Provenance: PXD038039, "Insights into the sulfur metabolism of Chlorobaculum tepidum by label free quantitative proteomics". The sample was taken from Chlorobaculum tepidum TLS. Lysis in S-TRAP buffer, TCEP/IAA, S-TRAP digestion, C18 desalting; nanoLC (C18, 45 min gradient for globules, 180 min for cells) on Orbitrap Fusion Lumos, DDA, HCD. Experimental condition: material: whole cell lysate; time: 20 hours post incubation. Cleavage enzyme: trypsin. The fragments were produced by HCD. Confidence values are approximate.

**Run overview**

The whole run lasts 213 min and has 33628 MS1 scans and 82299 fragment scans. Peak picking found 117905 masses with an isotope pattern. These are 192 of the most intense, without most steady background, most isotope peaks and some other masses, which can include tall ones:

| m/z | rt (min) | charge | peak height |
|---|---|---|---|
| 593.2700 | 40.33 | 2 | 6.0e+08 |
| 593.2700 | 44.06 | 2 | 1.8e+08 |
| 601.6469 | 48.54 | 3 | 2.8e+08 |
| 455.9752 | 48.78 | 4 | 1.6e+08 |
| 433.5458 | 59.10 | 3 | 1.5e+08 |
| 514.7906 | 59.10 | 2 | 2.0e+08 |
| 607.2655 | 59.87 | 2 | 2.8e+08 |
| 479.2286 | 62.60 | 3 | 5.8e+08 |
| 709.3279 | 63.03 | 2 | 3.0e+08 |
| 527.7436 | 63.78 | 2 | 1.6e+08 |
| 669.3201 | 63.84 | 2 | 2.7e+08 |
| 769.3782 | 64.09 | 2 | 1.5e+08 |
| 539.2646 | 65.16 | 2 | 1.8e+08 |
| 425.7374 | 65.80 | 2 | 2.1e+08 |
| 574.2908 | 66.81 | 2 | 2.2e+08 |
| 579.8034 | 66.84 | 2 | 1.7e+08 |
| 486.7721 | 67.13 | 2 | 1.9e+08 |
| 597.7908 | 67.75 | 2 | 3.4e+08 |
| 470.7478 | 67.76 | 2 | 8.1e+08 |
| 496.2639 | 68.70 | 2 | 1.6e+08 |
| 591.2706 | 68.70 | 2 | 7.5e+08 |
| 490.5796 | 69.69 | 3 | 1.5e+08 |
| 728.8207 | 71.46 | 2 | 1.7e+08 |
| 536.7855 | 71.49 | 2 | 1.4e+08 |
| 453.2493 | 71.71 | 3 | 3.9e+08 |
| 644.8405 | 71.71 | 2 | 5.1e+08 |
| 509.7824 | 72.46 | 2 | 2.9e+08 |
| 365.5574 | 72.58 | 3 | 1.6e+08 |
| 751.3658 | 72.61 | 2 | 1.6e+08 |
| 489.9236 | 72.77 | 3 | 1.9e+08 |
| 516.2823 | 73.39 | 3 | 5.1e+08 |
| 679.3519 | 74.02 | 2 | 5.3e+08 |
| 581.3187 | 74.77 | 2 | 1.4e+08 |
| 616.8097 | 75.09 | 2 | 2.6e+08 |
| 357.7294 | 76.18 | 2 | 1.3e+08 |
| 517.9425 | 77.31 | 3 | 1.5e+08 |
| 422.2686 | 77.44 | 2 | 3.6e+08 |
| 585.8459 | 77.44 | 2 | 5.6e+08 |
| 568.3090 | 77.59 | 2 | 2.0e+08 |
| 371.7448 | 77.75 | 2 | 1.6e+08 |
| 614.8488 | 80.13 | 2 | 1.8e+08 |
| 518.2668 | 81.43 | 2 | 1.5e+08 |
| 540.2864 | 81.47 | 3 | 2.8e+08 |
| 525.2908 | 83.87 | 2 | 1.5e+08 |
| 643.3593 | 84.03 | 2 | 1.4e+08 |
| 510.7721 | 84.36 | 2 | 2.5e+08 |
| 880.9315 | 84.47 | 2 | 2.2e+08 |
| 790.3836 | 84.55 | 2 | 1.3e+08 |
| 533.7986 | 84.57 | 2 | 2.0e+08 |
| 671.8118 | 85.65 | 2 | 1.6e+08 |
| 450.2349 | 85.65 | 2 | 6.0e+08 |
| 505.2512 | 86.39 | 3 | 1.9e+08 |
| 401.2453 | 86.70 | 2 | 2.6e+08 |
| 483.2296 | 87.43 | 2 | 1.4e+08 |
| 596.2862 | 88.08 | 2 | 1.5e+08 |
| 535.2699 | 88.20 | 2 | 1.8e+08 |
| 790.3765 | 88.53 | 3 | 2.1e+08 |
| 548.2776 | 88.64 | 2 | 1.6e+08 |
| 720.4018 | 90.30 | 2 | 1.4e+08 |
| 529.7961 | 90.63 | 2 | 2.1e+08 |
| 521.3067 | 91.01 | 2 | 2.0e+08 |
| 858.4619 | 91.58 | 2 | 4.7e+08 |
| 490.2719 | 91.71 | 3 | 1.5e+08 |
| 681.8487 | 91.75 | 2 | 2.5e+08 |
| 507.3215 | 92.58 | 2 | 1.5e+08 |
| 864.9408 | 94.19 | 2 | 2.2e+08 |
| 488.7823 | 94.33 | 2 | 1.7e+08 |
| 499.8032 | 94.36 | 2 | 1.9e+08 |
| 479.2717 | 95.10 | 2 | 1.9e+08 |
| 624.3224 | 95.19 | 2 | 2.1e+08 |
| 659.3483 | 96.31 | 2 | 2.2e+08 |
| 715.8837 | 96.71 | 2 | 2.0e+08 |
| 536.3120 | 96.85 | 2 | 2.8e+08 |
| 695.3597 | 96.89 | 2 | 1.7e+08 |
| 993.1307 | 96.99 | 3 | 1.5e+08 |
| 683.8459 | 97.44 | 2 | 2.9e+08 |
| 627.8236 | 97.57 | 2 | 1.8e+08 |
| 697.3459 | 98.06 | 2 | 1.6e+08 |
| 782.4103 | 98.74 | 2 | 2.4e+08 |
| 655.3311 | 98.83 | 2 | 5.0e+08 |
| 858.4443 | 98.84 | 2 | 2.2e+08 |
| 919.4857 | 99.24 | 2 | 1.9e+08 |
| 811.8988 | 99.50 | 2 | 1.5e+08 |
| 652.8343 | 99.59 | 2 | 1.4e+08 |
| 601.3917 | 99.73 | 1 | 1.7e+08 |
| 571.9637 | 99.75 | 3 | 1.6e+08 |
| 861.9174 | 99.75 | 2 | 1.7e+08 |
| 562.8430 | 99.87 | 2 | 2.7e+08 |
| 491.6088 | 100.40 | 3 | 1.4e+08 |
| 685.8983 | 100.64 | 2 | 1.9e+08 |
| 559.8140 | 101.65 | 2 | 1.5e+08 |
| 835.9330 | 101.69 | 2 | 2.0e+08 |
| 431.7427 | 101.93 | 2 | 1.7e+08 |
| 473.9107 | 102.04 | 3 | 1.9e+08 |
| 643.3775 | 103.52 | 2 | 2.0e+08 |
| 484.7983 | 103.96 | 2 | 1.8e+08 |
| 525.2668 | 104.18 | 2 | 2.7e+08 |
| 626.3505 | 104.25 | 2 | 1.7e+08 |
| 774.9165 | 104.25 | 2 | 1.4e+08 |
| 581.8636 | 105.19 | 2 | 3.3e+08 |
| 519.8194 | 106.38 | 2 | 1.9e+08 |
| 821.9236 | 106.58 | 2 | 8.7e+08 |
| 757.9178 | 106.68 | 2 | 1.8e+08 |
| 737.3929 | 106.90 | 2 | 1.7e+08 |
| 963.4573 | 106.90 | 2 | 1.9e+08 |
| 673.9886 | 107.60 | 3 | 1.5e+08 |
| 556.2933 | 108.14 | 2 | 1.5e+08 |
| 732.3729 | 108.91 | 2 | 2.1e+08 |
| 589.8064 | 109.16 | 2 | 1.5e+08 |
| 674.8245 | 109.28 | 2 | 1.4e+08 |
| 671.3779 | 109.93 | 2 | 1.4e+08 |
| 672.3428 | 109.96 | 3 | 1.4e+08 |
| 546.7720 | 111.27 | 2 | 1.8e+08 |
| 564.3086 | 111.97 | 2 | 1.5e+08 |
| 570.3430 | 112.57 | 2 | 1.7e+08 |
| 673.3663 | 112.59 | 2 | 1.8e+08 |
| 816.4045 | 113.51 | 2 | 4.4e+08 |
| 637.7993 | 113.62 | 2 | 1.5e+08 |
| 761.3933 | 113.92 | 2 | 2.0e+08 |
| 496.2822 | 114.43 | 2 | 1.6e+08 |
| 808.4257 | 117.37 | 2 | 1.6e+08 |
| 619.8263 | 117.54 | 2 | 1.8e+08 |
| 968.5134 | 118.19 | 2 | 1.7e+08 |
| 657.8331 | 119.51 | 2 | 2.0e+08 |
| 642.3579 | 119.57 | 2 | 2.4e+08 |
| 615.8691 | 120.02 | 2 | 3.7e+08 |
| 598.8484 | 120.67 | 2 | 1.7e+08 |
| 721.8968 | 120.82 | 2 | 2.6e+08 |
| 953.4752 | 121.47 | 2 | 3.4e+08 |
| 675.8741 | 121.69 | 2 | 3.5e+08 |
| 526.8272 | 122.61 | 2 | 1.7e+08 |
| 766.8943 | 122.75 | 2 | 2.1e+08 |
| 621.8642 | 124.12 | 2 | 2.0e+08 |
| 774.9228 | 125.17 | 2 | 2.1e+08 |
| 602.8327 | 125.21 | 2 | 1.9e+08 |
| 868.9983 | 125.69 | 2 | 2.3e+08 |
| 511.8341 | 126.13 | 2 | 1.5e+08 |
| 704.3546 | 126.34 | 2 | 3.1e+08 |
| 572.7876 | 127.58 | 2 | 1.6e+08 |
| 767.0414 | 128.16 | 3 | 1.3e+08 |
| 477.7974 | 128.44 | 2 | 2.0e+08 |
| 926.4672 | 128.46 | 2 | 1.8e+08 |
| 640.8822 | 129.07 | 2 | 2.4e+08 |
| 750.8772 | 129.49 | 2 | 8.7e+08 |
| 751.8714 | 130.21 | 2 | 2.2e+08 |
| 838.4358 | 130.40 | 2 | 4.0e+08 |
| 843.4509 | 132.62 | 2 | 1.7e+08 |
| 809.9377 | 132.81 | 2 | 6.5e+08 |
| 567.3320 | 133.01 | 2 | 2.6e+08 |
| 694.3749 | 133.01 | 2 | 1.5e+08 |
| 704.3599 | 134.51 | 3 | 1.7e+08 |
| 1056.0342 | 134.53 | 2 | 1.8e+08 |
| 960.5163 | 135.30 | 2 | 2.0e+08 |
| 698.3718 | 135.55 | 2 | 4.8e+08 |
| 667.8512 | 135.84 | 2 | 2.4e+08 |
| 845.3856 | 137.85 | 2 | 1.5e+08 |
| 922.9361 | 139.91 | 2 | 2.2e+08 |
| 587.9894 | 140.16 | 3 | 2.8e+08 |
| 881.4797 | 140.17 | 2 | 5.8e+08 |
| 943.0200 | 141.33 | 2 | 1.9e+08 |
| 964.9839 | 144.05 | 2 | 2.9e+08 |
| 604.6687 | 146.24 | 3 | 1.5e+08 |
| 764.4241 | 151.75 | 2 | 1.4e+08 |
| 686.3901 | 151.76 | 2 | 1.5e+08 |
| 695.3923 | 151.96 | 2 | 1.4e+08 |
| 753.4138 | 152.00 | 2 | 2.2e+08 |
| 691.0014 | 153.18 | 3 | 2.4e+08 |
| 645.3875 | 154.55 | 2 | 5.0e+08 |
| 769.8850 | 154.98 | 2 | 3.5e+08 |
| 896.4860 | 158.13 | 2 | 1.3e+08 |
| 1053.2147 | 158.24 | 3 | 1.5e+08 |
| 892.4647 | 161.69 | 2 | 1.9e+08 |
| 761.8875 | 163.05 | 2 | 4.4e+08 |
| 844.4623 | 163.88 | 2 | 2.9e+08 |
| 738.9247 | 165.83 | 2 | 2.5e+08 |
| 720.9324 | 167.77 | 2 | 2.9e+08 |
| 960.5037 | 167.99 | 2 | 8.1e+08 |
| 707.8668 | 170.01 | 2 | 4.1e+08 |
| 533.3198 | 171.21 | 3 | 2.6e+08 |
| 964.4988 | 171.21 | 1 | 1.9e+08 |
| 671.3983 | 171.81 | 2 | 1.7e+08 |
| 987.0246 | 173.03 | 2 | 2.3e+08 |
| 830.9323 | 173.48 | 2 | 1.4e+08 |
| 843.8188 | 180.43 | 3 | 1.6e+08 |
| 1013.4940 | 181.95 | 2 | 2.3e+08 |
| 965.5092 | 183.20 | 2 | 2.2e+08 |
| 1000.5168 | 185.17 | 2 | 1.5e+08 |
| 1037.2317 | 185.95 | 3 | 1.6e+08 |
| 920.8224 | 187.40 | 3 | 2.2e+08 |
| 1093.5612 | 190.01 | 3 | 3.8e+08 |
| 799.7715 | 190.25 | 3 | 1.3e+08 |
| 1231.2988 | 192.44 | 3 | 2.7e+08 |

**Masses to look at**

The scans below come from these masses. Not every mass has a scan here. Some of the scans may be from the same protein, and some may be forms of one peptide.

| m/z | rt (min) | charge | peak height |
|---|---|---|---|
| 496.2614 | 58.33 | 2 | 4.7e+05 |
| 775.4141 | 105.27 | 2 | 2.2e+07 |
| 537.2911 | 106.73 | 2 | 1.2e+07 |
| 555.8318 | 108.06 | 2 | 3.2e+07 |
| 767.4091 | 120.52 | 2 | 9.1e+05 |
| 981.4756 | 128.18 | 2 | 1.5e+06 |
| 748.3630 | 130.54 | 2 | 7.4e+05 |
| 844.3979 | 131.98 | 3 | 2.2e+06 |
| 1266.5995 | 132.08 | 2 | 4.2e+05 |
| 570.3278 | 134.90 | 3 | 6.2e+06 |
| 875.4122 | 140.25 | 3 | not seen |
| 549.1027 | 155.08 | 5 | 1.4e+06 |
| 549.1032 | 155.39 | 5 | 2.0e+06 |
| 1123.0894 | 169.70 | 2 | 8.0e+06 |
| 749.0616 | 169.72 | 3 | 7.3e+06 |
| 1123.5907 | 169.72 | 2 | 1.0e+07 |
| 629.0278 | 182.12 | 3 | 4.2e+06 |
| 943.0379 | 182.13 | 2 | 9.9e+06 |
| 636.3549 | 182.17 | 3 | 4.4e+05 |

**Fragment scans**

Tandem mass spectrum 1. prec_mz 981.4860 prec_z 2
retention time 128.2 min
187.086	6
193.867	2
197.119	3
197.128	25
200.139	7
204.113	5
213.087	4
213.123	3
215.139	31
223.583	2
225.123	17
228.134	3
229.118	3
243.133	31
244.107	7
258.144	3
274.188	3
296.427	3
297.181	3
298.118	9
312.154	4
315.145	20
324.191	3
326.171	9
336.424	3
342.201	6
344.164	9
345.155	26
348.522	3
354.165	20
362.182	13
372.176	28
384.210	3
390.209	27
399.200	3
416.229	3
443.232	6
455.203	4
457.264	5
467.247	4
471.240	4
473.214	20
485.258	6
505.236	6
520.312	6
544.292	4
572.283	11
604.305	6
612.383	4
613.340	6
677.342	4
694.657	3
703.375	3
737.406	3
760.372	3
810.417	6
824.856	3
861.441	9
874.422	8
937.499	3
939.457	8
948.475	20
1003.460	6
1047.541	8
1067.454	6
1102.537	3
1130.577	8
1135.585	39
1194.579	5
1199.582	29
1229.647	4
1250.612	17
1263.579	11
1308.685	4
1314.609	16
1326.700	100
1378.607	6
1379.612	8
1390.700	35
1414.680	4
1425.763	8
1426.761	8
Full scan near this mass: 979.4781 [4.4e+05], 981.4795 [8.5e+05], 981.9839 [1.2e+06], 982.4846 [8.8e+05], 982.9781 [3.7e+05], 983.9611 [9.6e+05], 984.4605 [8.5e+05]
Fragment annotation: y4 390.209, y5 505.236, y6 604.305, y7 703.375, y9 861.441, y10 948.475, y11 1047.541, y12 1194.579, y14 1390.700, b3 345.155, b4 473.214, b5 572.283, y12-CH4SO 1130.577, y13-CH4SO 1229.647, y14-CH4SO 1326.700, y15-CH4SO 1425.763, b4-H2O 455.203, a5 544.292, internal GTV 258.144, internal PVM(+15.99) 344.164, internal VPVM(+15.99) 443.232, y15-CH4SO isotope 1426.761
Ranking:
1. TGWQVPVM(+15.99)VSGTVVDASGR (90%)
Likely co-fragmented peptide: EIELVDPVENM(+15.99)GAQM(+15.99)VR, charge 2, m/z 981.47; its peaks: b2 243.133, y2 274.188, b3 372.176, b4 485.258, y6 677.342, y9 1067.454, y11 1263.579, y12 1378.607

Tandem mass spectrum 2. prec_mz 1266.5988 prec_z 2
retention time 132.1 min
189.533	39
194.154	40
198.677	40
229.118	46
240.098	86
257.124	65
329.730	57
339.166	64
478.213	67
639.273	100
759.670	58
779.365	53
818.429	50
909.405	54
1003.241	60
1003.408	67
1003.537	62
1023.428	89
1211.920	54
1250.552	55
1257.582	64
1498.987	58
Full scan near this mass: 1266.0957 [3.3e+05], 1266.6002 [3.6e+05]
Fragment annotation: y4 478.213, y7 779.365, y9 1023.428, y11 1250.552, b2 257.124, b2-NH3 240.098, b3-NH3 339.166, b6-NH3 639.273, precursor-NH3²⁺ 1257.582, internal VE 229.118
Ranking:
1. QQVENGAQVIDVNLDEGMLDSEK with an M+1 precursor (50%)
2. QQVEN(+0.98)GAQVIDVNLDEGMLDSEK (5%)
3. another sequence or form (45%)

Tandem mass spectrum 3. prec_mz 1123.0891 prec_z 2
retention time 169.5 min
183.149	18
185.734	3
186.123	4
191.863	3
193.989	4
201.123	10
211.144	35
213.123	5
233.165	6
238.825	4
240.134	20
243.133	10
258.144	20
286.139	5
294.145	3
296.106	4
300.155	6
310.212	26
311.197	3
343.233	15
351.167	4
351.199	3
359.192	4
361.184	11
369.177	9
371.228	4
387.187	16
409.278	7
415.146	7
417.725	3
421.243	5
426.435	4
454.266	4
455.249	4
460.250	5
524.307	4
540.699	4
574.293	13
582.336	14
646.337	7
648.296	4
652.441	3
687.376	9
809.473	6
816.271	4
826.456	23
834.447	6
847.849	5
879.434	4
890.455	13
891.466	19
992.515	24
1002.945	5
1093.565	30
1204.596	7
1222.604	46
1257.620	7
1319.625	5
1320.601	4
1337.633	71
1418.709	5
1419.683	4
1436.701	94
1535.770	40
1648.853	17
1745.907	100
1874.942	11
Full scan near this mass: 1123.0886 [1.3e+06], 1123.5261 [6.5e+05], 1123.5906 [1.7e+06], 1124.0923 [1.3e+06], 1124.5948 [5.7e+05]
Fragment annotation: y3 361.184, y4 460.250, y5 574.293, y6 687.376, y7 834.447, y8 891.466, y9 992.515, y10 1093.565, y11 1222.604, y12 1337.633, y13 1436.701, y14 1535.770, y15 1648.853, y16 1745.907, y17 1874.942, b2 201.123, b3 258.144, b4 371.228, b8 809.473, y11-H2O 1204.596, y12-H2O 1319.625, y12-NH3 1320.601, y13-NH3 1419.683, b3-H2O 240.134, a4 343.233, internal PL-CO 183.149, internal PL 211.144, internal LE 243.133, internal VGE 286.139, internal GLE 300.155, internal PLV 310.212, internal SGLE 387.187, internal PLVV 409.278, internal PLVVD 524.307
Ranking:
1. LSGLEPLVVDETTGFINVGER (99%)

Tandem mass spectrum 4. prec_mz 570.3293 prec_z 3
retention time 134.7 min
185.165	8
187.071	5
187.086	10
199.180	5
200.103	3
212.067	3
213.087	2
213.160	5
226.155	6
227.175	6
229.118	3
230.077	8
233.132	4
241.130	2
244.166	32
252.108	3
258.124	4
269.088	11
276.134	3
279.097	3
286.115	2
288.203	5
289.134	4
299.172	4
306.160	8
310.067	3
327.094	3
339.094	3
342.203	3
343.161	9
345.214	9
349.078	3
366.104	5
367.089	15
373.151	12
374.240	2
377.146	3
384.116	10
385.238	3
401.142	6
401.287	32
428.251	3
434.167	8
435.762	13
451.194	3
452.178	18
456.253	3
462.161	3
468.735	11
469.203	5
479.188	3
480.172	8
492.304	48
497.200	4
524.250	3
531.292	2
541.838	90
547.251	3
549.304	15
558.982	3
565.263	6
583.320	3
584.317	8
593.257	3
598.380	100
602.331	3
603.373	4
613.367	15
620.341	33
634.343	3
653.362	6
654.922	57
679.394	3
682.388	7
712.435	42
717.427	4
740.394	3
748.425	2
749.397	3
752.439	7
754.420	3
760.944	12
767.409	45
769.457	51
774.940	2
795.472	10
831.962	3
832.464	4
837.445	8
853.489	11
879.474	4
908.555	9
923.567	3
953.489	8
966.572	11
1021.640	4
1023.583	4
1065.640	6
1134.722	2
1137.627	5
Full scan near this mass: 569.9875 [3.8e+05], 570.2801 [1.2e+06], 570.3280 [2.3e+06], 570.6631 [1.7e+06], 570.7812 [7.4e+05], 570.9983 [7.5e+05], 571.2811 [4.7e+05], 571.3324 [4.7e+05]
Fragment annotation: y2 288.203, y3 401.287, y5 613.367, y6²⁺ 385.238, y7²⁺ 435.762, y8²⁺ 492.304, y9²⁺ 541.838, y10²⁺ 598.380, y11²⁺ 654.922, y12²⁺ 712.435, b3 286.115, b4 401.142, y6-NH3 752.439, y7-NH3 853.489, y8-NH3 966.572, y9-NH3 1065.640, y13-NH3²⁺ 760.944, b3-NH3 269.088, b4-NH3 384.116, b5-NH3 497.200, internal LV-CO 185.165, internal LL-CO 199.180, internal PD 213.087, internal LV 213.160, internal LL 227.175, internal DL 229.118, internal ND 230.077, internal DLL 342.203, internal NDL 343.161
Ranking:
1. GNNDLLVITRPDIIR (99%)
Likely co-fragmented peptide: DAWFAGFTPK, charge 2, m/z 570.28; its peaks: b2 187.071, y2 244.166, y3 345.214, b3 373.151, y5 549.304, y6 620.341, y7 767.409, y8 953.489

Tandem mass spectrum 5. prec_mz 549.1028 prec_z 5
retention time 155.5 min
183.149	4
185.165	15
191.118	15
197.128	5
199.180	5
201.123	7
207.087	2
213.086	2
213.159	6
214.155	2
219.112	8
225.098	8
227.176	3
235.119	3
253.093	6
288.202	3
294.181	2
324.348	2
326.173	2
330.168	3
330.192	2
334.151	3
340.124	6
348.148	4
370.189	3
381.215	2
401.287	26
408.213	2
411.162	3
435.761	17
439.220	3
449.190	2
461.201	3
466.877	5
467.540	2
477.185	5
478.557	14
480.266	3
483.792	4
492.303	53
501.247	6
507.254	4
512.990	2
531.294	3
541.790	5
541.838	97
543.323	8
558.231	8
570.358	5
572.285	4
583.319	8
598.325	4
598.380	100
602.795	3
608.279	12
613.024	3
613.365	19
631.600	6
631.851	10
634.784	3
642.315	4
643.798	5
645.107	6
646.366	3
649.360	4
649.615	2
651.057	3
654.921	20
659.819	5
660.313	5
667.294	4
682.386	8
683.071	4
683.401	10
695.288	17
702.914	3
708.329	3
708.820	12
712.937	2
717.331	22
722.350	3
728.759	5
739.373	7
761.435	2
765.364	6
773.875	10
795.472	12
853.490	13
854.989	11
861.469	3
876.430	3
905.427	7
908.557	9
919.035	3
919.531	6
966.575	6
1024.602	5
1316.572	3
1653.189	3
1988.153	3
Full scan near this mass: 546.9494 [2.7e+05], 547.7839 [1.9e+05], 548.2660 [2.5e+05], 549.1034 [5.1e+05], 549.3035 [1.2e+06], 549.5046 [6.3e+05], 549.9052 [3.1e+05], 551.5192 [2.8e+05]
Against scan 4, this peptide measures about 1032.51 Da heavier. Shared peaks include that scan's y2, y3, y5, y7²⁺, y8²⁺, y9²⁺, y10²⁺ and y11²⁺.
Fragment annotation: y2 288.202, y3 401.287, y5 613.365, y7²⁺ 435.761, y8²⁺ 492.303, y9²⁺ 541.838, y10²⁺ 598.380, y11²⁺ 654.921, y15²⁺ 854.989, y16²⁺ 919.035, y16³⁺ 613.024, y18³⁺ 683.071, y19³⁺ 728.759, b2 219.112, b5 558.231, b6 695.288, b6²⁺ 348.148, b8 905.427, b11²⁺ 602.795, b12²⁺ 659.819, b13²⁺ 717.331, b13³⁺ 478.557, b14²⁺ 773.875, y7-NH3 853.490, y8-NH3 966.575, y8-NH3²⁺ 483.792, b13-H2O²⁺ 708.329, b13-NH3²⁺ 708.820, b14-NH3²⁺ 765.364, a2 191.118, a6 667.294, internal LV-CO 185.165, internal LL-CO 199.180, internal SH-H2O 207.087, internal PD 213.086, internal LV 213.159, internal SH 225.098, internal LL 227.176, internal HP 235.119, internal HD 253.093, internal PDI 326.173, internal SHD 340.124, internal ASHD 411.162, internal SHDH 477.185, y16²⁺ isotope 919.531
Ranking:
1. FASHDHPLKGNNDLLVITRPDIIR (99%)

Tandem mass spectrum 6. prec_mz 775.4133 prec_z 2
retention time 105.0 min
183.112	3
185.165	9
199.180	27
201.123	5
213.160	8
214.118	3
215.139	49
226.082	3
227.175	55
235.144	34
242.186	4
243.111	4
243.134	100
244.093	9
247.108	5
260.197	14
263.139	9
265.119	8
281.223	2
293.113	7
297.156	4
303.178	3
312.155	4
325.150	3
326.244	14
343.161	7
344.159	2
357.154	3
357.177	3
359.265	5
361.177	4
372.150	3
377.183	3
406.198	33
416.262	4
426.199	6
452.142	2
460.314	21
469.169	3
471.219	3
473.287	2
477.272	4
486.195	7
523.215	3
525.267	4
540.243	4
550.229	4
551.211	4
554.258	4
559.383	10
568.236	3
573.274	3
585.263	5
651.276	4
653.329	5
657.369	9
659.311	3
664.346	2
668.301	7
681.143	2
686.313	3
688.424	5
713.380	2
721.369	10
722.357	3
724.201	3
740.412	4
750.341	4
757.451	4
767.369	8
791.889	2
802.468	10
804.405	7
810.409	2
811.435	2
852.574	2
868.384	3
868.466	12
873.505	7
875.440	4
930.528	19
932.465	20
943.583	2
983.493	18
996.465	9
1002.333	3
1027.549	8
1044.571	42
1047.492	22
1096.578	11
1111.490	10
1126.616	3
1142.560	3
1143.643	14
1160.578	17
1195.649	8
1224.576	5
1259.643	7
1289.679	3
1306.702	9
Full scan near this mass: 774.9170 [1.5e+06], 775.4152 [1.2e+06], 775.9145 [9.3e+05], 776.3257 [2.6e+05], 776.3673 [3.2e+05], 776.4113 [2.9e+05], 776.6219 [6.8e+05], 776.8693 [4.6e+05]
Fragment annotation: y2 260.197, y3 359.265, y4 460.314, y5 559.383, y6 688.424, y7 802.468, y8 873.505, y9 930.528, y10 1044.571, y11 1143.643, y12 1306.702, b2 243.134, b3 406.198, y2-H2O 242.186, y10-NH3 1027.549, y11-NH3 1126.616, y12-NH3 1289.679, b6-NH3 659.311, a2 215.139, internal NGA 243.111, internal NEV-H2O 325.150, internal NEV 343.161, internal NGAN 357.154, internal GANE 372.150, internal YVN 377.183
Ranking:
1. IEYVNGANEVTVLK with an M+1 precursor (90%)
Likely co-fragmented peptide: ILVLDGAM(+15.99)GTM(+15.99)IQR, charge 2, m/z 775.41; its peaks: b2 227.175, y2 303.178, b3 326.244, y3 416.262, y5 664.346, y6 721.369, y9 996.465, y10 1111.490, y11 1224.576

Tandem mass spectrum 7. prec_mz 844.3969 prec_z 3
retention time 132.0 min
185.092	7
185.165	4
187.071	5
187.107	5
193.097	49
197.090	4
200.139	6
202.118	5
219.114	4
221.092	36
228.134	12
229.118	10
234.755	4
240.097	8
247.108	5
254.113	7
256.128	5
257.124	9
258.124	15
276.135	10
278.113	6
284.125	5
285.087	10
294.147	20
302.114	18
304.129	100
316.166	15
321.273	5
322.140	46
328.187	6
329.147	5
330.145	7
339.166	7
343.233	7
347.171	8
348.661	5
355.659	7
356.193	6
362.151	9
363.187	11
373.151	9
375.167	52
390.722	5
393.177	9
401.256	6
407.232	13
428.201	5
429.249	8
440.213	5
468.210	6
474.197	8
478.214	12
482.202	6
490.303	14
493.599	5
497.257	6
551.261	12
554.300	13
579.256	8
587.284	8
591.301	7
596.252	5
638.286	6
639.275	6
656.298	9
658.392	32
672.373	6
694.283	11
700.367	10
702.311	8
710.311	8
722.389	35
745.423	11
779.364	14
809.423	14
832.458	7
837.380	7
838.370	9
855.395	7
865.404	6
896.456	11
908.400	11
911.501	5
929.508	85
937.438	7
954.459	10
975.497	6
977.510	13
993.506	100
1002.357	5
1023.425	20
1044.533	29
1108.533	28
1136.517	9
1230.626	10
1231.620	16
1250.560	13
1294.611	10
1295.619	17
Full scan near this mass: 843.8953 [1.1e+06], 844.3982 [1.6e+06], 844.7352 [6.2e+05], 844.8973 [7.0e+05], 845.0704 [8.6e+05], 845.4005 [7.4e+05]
Fragment annotation: y3 363.187, y4 478.214, y5 591.301, y7 779.364, y8 908.400, y9 1023.425, y10 1136.517, y11 1250.560, b2 257.124, b3 356.193, b6 656.298, b8 855.395, b9 954.459, b2-NH3 240.097, b3-NH3 339.166, b4-NH3 468.210, b6-H2O 638.286, b6-NH3 639.275, b7-NH3 710.311, b8-H2O 837.380, b8-NH3 838.370, b9-NH3 937.438
Ranking:
1. QQVENGAQVIDVNLDEGMLDSEK (90%)
Likely co-fragmented peptide: GYTAWDPSSPAFLM(+15.99)K, charge 2, m/z 843.90; its peaks: b2 221.092, y2 294.147, b3 322.140, b4 393.177, y3 407.232, y4 554.300, b5 579.256, b6 694.283, y6 722.389, y7 809.423, y8 896.456, y9 993.506, y10 1108.533, y11 1294.611

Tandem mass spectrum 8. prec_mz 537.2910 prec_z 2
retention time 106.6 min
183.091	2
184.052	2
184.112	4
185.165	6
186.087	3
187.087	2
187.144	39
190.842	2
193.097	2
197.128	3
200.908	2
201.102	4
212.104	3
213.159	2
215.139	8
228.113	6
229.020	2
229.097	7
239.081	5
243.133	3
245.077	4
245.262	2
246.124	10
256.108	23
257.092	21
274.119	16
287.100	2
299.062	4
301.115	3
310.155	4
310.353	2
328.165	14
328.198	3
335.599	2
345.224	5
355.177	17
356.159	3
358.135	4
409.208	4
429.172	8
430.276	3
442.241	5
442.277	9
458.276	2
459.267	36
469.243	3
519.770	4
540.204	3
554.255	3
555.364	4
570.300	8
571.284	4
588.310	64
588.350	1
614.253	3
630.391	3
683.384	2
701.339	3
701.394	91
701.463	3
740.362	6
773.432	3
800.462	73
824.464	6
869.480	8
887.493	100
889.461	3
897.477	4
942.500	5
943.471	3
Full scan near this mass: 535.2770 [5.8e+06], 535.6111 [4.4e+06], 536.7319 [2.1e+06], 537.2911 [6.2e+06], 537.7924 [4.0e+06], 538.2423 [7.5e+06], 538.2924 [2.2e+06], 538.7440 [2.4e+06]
Fragment annotation: y3 345.224, y4 459.267, y5 588.310, y6 701.394, y7 800.462, y8 887.493, b2 274.119, y3-NH3 328.198, y4-NH3 442.241, y5-H2O 570.300, y5-NH3 571.284, y6-H2O 683.384, y8-H2O 869.480, b2-H2O 256.108, b3-H2O 355.177, a2 246.124, internal VI-CO 185.165, internal VI 213.159, internal IE-CO 215.139, internal IE 243.133, internal ENG 301.115
Ranking:
1. WSVIENGLR (99%)

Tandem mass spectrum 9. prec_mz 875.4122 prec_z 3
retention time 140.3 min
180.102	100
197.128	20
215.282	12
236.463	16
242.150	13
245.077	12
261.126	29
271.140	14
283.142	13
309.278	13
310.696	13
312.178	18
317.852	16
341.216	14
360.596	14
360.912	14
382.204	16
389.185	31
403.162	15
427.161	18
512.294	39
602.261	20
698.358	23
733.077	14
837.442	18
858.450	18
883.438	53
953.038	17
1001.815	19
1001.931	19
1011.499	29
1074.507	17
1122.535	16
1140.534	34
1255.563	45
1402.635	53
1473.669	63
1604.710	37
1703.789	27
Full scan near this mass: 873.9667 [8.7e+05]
Fragment annotation: y2 312.178, y4 512.294, y6 698.358, y8 883.438, y9 1011.499, y10 1140.534, y11 1255.563, y12 1402.635, y13 1473.669, y14 1604.710, y15 1703.789, b2 261.126, b3 389.185, y10-H2O 1122.535, b2-CH4SO 197.128, internal AAV 242.150, internal DE 245.077, internal GAAA 271.140, internal AAVV 341.216
Ranking:
1. IM(+15.99)QYGAAAVVMAFDEQGQADSLHR (99%)

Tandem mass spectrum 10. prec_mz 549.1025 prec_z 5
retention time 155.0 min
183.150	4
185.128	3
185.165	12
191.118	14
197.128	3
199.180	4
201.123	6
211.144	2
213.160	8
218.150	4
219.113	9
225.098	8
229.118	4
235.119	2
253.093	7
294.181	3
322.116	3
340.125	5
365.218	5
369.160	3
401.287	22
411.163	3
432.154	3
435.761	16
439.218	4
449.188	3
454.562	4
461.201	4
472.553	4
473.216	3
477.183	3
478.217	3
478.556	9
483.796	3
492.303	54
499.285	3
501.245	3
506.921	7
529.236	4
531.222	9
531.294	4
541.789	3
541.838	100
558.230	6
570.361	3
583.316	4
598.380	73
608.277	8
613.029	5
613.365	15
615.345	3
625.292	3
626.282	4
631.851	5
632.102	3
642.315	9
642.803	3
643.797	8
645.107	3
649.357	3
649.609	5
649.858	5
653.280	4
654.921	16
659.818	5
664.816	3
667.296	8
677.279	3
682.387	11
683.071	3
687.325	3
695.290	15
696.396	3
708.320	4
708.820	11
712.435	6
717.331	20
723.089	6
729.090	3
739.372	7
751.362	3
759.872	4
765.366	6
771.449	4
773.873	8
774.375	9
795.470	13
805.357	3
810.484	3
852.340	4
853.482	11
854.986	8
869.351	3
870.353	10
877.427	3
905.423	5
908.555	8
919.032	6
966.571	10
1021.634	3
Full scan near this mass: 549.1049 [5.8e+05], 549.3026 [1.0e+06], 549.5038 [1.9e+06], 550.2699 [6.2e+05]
The same precursor as scan 5. The peaks in common include scan 5's y8²⁺, y9²⁺, y10²⁺, y11²⁺, y15²⁺, y16²⁺, y16³⁺ and y18³⁺.
Fragment annotation: y3 401.287, y5 613.365, y7²⁺ 435.761, y8²⁺ 492.303, y9²⁺ 541.838, y10²⁺ 598.380, y11²⁺ 654.921, y12²⁺ 712.435, y15²⁺ 854.986, y16²⁺ 919.032, y16³⁺ 613.029, y18³⁺ 683.071, b2 219.113, b5 558.230, b6 695.290, b8 905.423, b12²⁺ 659.818, b13²⁺ 717.331, b13³⁺ 478.556, b14²⁺ 773.873, y4-NH3 499.285, y7-NH3 853.482, y8-NH3 966.571, b6-H2O 677.279, b13-H2O²⁺ 708.320, b13-NH3²⁺ 708.820, b14-NH3²⁺ 765.366, a2 191.118, a6 667.296, a8 877.427, internal PL-CO 183.150, internal LV-CO 185.165, internal DL-CO 201.123, internal PL 211.144, internal LV 213.160, internal SH 225.098, internal DL 229.118, internal HP 235.119, internal HD 253.093, internal SHD-H2O 322.116, internal SHD 340.125, internal ASHD 411.163, internal SHDH 477.183, b14²⁺ isotope 774.375
Ranking:
1. FASHDHPLKGNNDLLVITRPDIIR (99%)

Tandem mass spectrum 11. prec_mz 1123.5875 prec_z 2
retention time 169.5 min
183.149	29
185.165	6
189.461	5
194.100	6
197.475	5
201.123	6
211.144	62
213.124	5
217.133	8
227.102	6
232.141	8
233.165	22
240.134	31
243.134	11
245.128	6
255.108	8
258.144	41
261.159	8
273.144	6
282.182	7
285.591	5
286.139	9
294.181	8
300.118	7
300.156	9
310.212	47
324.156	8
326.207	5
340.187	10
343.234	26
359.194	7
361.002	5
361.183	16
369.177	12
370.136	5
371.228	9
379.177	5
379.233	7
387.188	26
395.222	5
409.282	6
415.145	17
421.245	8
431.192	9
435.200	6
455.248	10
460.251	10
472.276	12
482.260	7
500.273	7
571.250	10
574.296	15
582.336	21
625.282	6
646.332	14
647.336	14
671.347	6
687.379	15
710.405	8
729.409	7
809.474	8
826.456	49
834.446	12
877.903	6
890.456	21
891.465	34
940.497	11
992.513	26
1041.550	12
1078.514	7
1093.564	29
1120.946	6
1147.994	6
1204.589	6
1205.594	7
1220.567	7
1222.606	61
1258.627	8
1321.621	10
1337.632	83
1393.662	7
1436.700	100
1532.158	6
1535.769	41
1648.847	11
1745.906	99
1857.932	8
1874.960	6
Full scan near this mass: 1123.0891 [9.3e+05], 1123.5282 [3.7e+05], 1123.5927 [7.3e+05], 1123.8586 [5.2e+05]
Fragment annotation: y3 361.183, y4 460.251, y5 574.296, y6 687.379, y7 834.446, y8 891.465, y9 992.513, y10 1093.564, y11 1222.606, y12 1337.632, y13 1436.700, y14 1535.769, y15 1648.847, y16 1745.906, y17 1874.960, b2 201.123, b3 258.144, b4 371.228, b5 500.273, b7 710.405, b8 809.474, y11-H2O 1204.589, y17-NH3 1857.932, b3-H2O 240.134, b5-H2O 482.260, a4 343.234, a5 472.276, internal PL-CO 183.149, internal PL 211.144, internal EP 227.102, internal FI-CO 233.165, internal LE 243.134, internal FI 261.159, internal VGE 286.139, internal GLE 300.156, internal PLV 310.212, internal LEP 340.187, internal SGLE 387.188, internal PLVV 409.282, y11-H2O isotope 1205.594
Ranking:
1. LSGLEPLVVDETTGFINVGER with an M+1 precursor (99%)

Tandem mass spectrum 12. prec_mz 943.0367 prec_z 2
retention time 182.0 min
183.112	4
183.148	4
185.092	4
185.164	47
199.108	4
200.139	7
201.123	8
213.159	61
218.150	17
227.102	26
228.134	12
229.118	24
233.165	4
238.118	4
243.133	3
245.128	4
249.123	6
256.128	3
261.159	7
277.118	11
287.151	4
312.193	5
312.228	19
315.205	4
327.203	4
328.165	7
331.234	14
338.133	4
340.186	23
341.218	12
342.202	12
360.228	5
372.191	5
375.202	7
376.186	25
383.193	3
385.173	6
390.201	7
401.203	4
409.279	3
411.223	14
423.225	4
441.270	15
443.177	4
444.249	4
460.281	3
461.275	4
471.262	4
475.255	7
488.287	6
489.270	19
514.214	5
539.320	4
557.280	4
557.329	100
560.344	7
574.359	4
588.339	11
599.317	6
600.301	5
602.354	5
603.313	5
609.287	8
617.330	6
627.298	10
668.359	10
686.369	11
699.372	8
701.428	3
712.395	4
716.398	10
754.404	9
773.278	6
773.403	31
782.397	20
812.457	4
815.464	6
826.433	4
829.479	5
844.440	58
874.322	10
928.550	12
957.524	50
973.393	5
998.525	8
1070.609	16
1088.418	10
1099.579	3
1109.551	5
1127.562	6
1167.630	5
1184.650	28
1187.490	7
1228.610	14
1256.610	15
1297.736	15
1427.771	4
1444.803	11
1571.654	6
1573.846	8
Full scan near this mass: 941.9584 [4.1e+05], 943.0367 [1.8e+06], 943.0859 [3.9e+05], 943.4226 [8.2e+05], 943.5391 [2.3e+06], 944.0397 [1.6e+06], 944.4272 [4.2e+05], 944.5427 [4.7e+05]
Fragment annotation: y2 218.150, y3 331.234, y4 460.281, y5 557.329, y6 686.369, y7 773.403, y8 844.440, y9 957.524, y10 1070.609, y11 1184.650, y12 1297.736, y13 1444.803, y14 1573.846, b2 213.159, b3 312.228, b4 441.270, b5 588.339, b6 701.428, b7 815.464, b8 928.550, y2-H2O 200.139, y2-NH3 201.123, y5-H2O 539.320, y6-H2O 668.359, y8-H2O 826.433, y11-NH3 1167.630, y13-NH3 1427.771, a2 185.164, a5 560.344, internal EP-CO 199.108, internal EP 227.102, internal LN 228.134, internal VE 229.118, internal FL-CO 233.165, internal EI 243.133, internal EF-CO 249.123, internal FL 261.159, internal EF 277.118, internal PEI 340.186, internal LNL 341.218, internal IVE 342.202, internal EFL-H2O 372.191, internal FLN 375.202, internal VEF 376.186, internal ASEP 385.173, internal EFL 390.201, internal IASE 401.203, internal PEIA 411.223, internal SEPE 443.177, internal FLNL 488.287, internal IVEF 489.270
Ranking:
1. VIVEFLNLIASEPEIAK (99%)

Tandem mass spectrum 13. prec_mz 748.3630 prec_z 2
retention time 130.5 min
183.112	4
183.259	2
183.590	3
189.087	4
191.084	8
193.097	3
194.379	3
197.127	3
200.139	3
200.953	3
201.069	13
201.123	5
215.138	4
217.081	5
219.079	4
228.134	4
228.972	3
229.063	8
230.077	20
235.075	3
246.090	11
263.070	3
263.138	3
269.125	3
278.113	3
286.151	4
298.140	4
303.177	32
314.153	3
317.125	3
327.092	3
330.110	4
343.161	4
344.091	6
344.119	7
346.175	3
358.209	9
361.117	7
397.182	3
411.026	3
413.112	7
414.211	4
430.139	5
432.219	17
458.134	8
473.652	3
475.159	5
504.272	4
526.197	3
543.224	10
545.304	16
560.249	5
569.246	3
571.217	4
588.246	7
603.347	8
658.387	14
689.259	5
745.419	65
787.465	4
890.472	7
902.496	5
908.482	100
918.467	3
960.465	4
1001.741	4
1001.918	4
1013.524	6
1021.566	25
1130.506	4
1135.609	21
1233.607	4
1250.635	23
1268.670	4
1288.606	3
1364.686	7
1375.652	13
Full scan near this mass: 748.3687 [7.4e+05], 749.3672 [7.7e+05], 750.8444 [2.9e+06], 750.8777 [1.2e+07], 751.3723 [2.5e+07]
Fragment annotation: y2 303.177, y3 432.219, y4 545.304, y5 658.387, y6 745.419, y7 908.482, y8 1021.566, y9 1135.609, y10 1250.635, y11 1364.686, b2 246.090, b3 361.117, b4 475.159, b5 588.246, y2-NH3 286.151, y3-H2O 414.211, y7-H2O 890.472, y10-NH3 1233.607, b2-NH3 229.063, b3-NH3 344.091, b4-NH3 458.134, b5-NH3 571.217, a5 560.249, internal SL-H2O 183.112, internal NL-CO 200.139, internal SL 201.123, internal NL 228.134, internal ND 230.077, internal DNL 343.161, internal NDN 344.119
Ranking:
1. MNDNLYSLIEQR (99%)

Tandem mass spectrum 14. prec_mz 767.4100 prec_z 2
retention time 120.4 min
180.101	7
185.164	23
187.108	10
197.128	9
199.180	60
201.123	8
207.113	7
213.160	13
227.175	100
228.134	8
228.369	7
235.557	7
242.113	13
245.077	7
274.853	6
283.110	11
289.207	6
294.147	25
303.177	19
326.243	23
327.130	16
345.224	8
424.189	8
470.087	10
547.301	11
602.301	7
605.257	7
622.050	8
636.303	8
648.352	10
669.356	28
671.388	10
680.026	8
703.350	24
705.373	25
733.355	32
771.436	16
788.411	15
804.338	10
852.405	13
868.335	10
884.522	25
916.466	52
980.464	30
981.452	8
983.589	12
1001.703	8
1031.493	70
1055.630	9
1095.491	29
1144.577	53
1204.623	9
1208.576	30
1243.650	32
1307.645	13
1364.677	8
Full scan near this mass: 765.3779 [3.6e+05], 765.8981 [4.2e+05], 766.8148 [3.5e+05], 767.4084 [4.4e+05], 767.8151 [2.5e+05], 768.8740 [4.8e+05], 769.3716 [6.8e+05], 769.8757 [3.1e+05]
Fragment annotation: y2 303.177, y4 547.301, y5 648.352, y6 705.373, y7 852.405, y9 980.464, y10 1095.491, y11 1208.576, y12 1307.645, b2 227.175, b3 326.243, y7-CH4SO 788.411, y9-CH4SO 916.466, y10-CH4SO 1031.493, y11-CH4SO 1144.577, y12-CH4SO 1243.650, a2 199.180
Ranking:
1. ILVLDGAM(+15.99)GTMIQR (99%)

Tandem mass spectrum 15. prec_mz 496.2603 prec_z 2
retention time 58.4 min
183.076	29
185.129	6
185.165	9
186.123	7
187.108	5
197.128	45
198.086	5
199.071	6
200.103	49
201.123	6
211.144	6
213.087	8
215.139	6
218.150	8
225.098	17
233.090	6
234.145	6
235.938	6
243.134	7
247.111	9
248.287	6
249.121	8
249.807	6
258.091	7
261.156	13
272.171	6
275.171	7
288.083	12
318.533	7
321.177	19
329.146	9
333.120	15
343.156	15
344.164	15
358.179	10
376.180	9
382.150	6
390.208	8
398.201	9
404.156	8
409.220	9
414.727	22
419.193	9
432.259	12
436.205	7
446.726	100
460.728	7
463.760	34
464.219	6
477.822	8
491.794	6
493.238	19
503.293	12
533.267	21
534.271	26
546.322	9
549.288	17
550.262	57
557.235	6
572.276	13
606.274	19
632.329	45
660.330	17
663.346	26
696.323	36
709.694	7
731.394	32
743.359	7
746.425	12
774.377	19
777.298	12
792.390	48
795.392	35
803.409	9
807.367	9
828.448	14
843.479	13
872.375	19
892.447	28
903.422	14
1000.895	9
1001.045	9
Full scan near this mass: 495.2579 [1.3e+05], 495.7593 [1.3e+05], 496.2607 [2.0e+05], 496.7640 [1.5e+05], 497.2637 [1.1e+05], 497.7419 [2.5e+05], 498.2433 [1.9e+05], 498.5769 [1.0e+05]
Fragment annotation: y2 234.145, y3 321.177, y4 436.205, y5 549.288, y6 696.323, y7 795.392, y7²⁺ 398.201, y8 892.447, y8²⁺ 446.726, b2 197.128, y6-CH4SO 632.329, y7-CH4SO 731.394, y8-CH4SO 828.448, y8-CH4SO²⁺ 414.727, internal PVM(+15.99) 344.164, internal PVM(+15.99)ID 572.276
Ranking:
1. VPVM(+15.99)IDSSK (99%)

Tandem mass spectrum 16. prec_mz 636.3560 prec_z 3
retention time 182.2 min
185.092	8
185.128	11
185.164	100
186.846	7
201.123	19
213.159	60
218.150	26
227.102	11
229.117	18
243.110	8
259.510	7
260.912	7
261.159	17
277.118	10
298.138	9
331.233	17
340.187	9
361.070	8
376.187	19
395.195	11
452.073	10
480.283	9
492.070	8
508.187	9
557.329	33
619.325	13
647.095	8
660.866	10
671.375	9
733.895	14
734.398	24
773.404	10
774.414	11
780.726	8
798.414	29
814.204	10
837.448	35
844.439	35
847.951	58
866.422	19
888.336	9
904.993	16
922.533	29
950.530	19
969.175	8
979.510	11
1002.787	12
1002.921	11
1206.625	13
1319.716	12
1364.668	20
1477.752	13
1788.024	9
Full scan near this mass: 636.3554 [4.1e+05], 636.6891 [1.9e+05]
Fragment annotation: nothing assigned
Ranking: no reliable match

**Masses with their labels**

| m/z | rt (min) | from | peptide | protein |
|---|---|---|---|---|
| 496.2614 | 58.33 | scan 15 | VPVM(+15.99)IDSSK | metH |
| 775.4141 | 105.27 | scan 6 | IEYVNGANEVTVLK with an M+1 precursor | icd |
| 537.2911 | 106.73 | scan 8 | WSVIENGLR | metH |
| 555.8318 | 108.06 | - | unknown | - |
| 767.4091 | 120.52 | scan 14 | ILVLDGAM(+15.99)GTMIQR | metH |
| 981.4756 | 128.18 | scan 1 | TGWQVPVM(+15.99)VSGTVVDASGR | metH |
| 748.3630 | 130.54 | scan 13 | MNDNLYSLIEQR | metH |
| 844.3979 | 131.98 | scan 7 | QQVENGAQVIDVNLDEGMLDSEK | metH |
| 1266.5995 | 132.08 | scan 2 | QQVENGAQVIDVNLDEGMLDSEK with an M+1 precursor (uncertain) | metH, if the peptide is right |
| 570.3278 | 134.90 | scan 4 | GNNDLLVITRPDIIR | metH |
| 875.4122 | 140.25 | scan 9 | IM(+15.99)QYGAAAVVMAFDEQGQADSLHR | metH |
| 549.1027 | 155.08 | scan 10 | FASHDHPLKGNNDLLVITRPDIIR | metH |
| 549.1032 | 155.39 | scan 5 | FASHDHPLKGNNDLLVITRPDIIR | metH |
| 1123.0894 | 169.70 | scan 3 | LSGLEPLVVDETTGFINVGER | metH |
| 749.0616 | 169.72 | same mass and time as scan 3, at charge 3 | LSGLEPLVVDETTGFINVGER | metH |
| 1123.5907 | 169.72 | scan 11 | LSGLEPLVVDETTGFINVGER with an M+1 precursor | metH |
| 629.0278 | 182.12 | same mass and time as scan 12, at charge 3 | VIVEFLNLIASEPEIAK | metH |
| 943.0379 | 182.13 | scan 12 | VIVEFLNLIASEPEIAK | metH |
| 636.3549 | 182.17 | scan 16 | unknown | - |

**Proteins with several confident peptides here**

- Scans 1, 3, 4, 5, 7, 8, 9, 10, 11, 12, 13, 14 and 15: 11 peptides of Methionine synthase (metH, Q8KBD1). These scans cover residues 1-26, 39-62, 200-218, 340-360, 387-444 and 471-494 of its 1228 residues. Scan 2 may belong here too.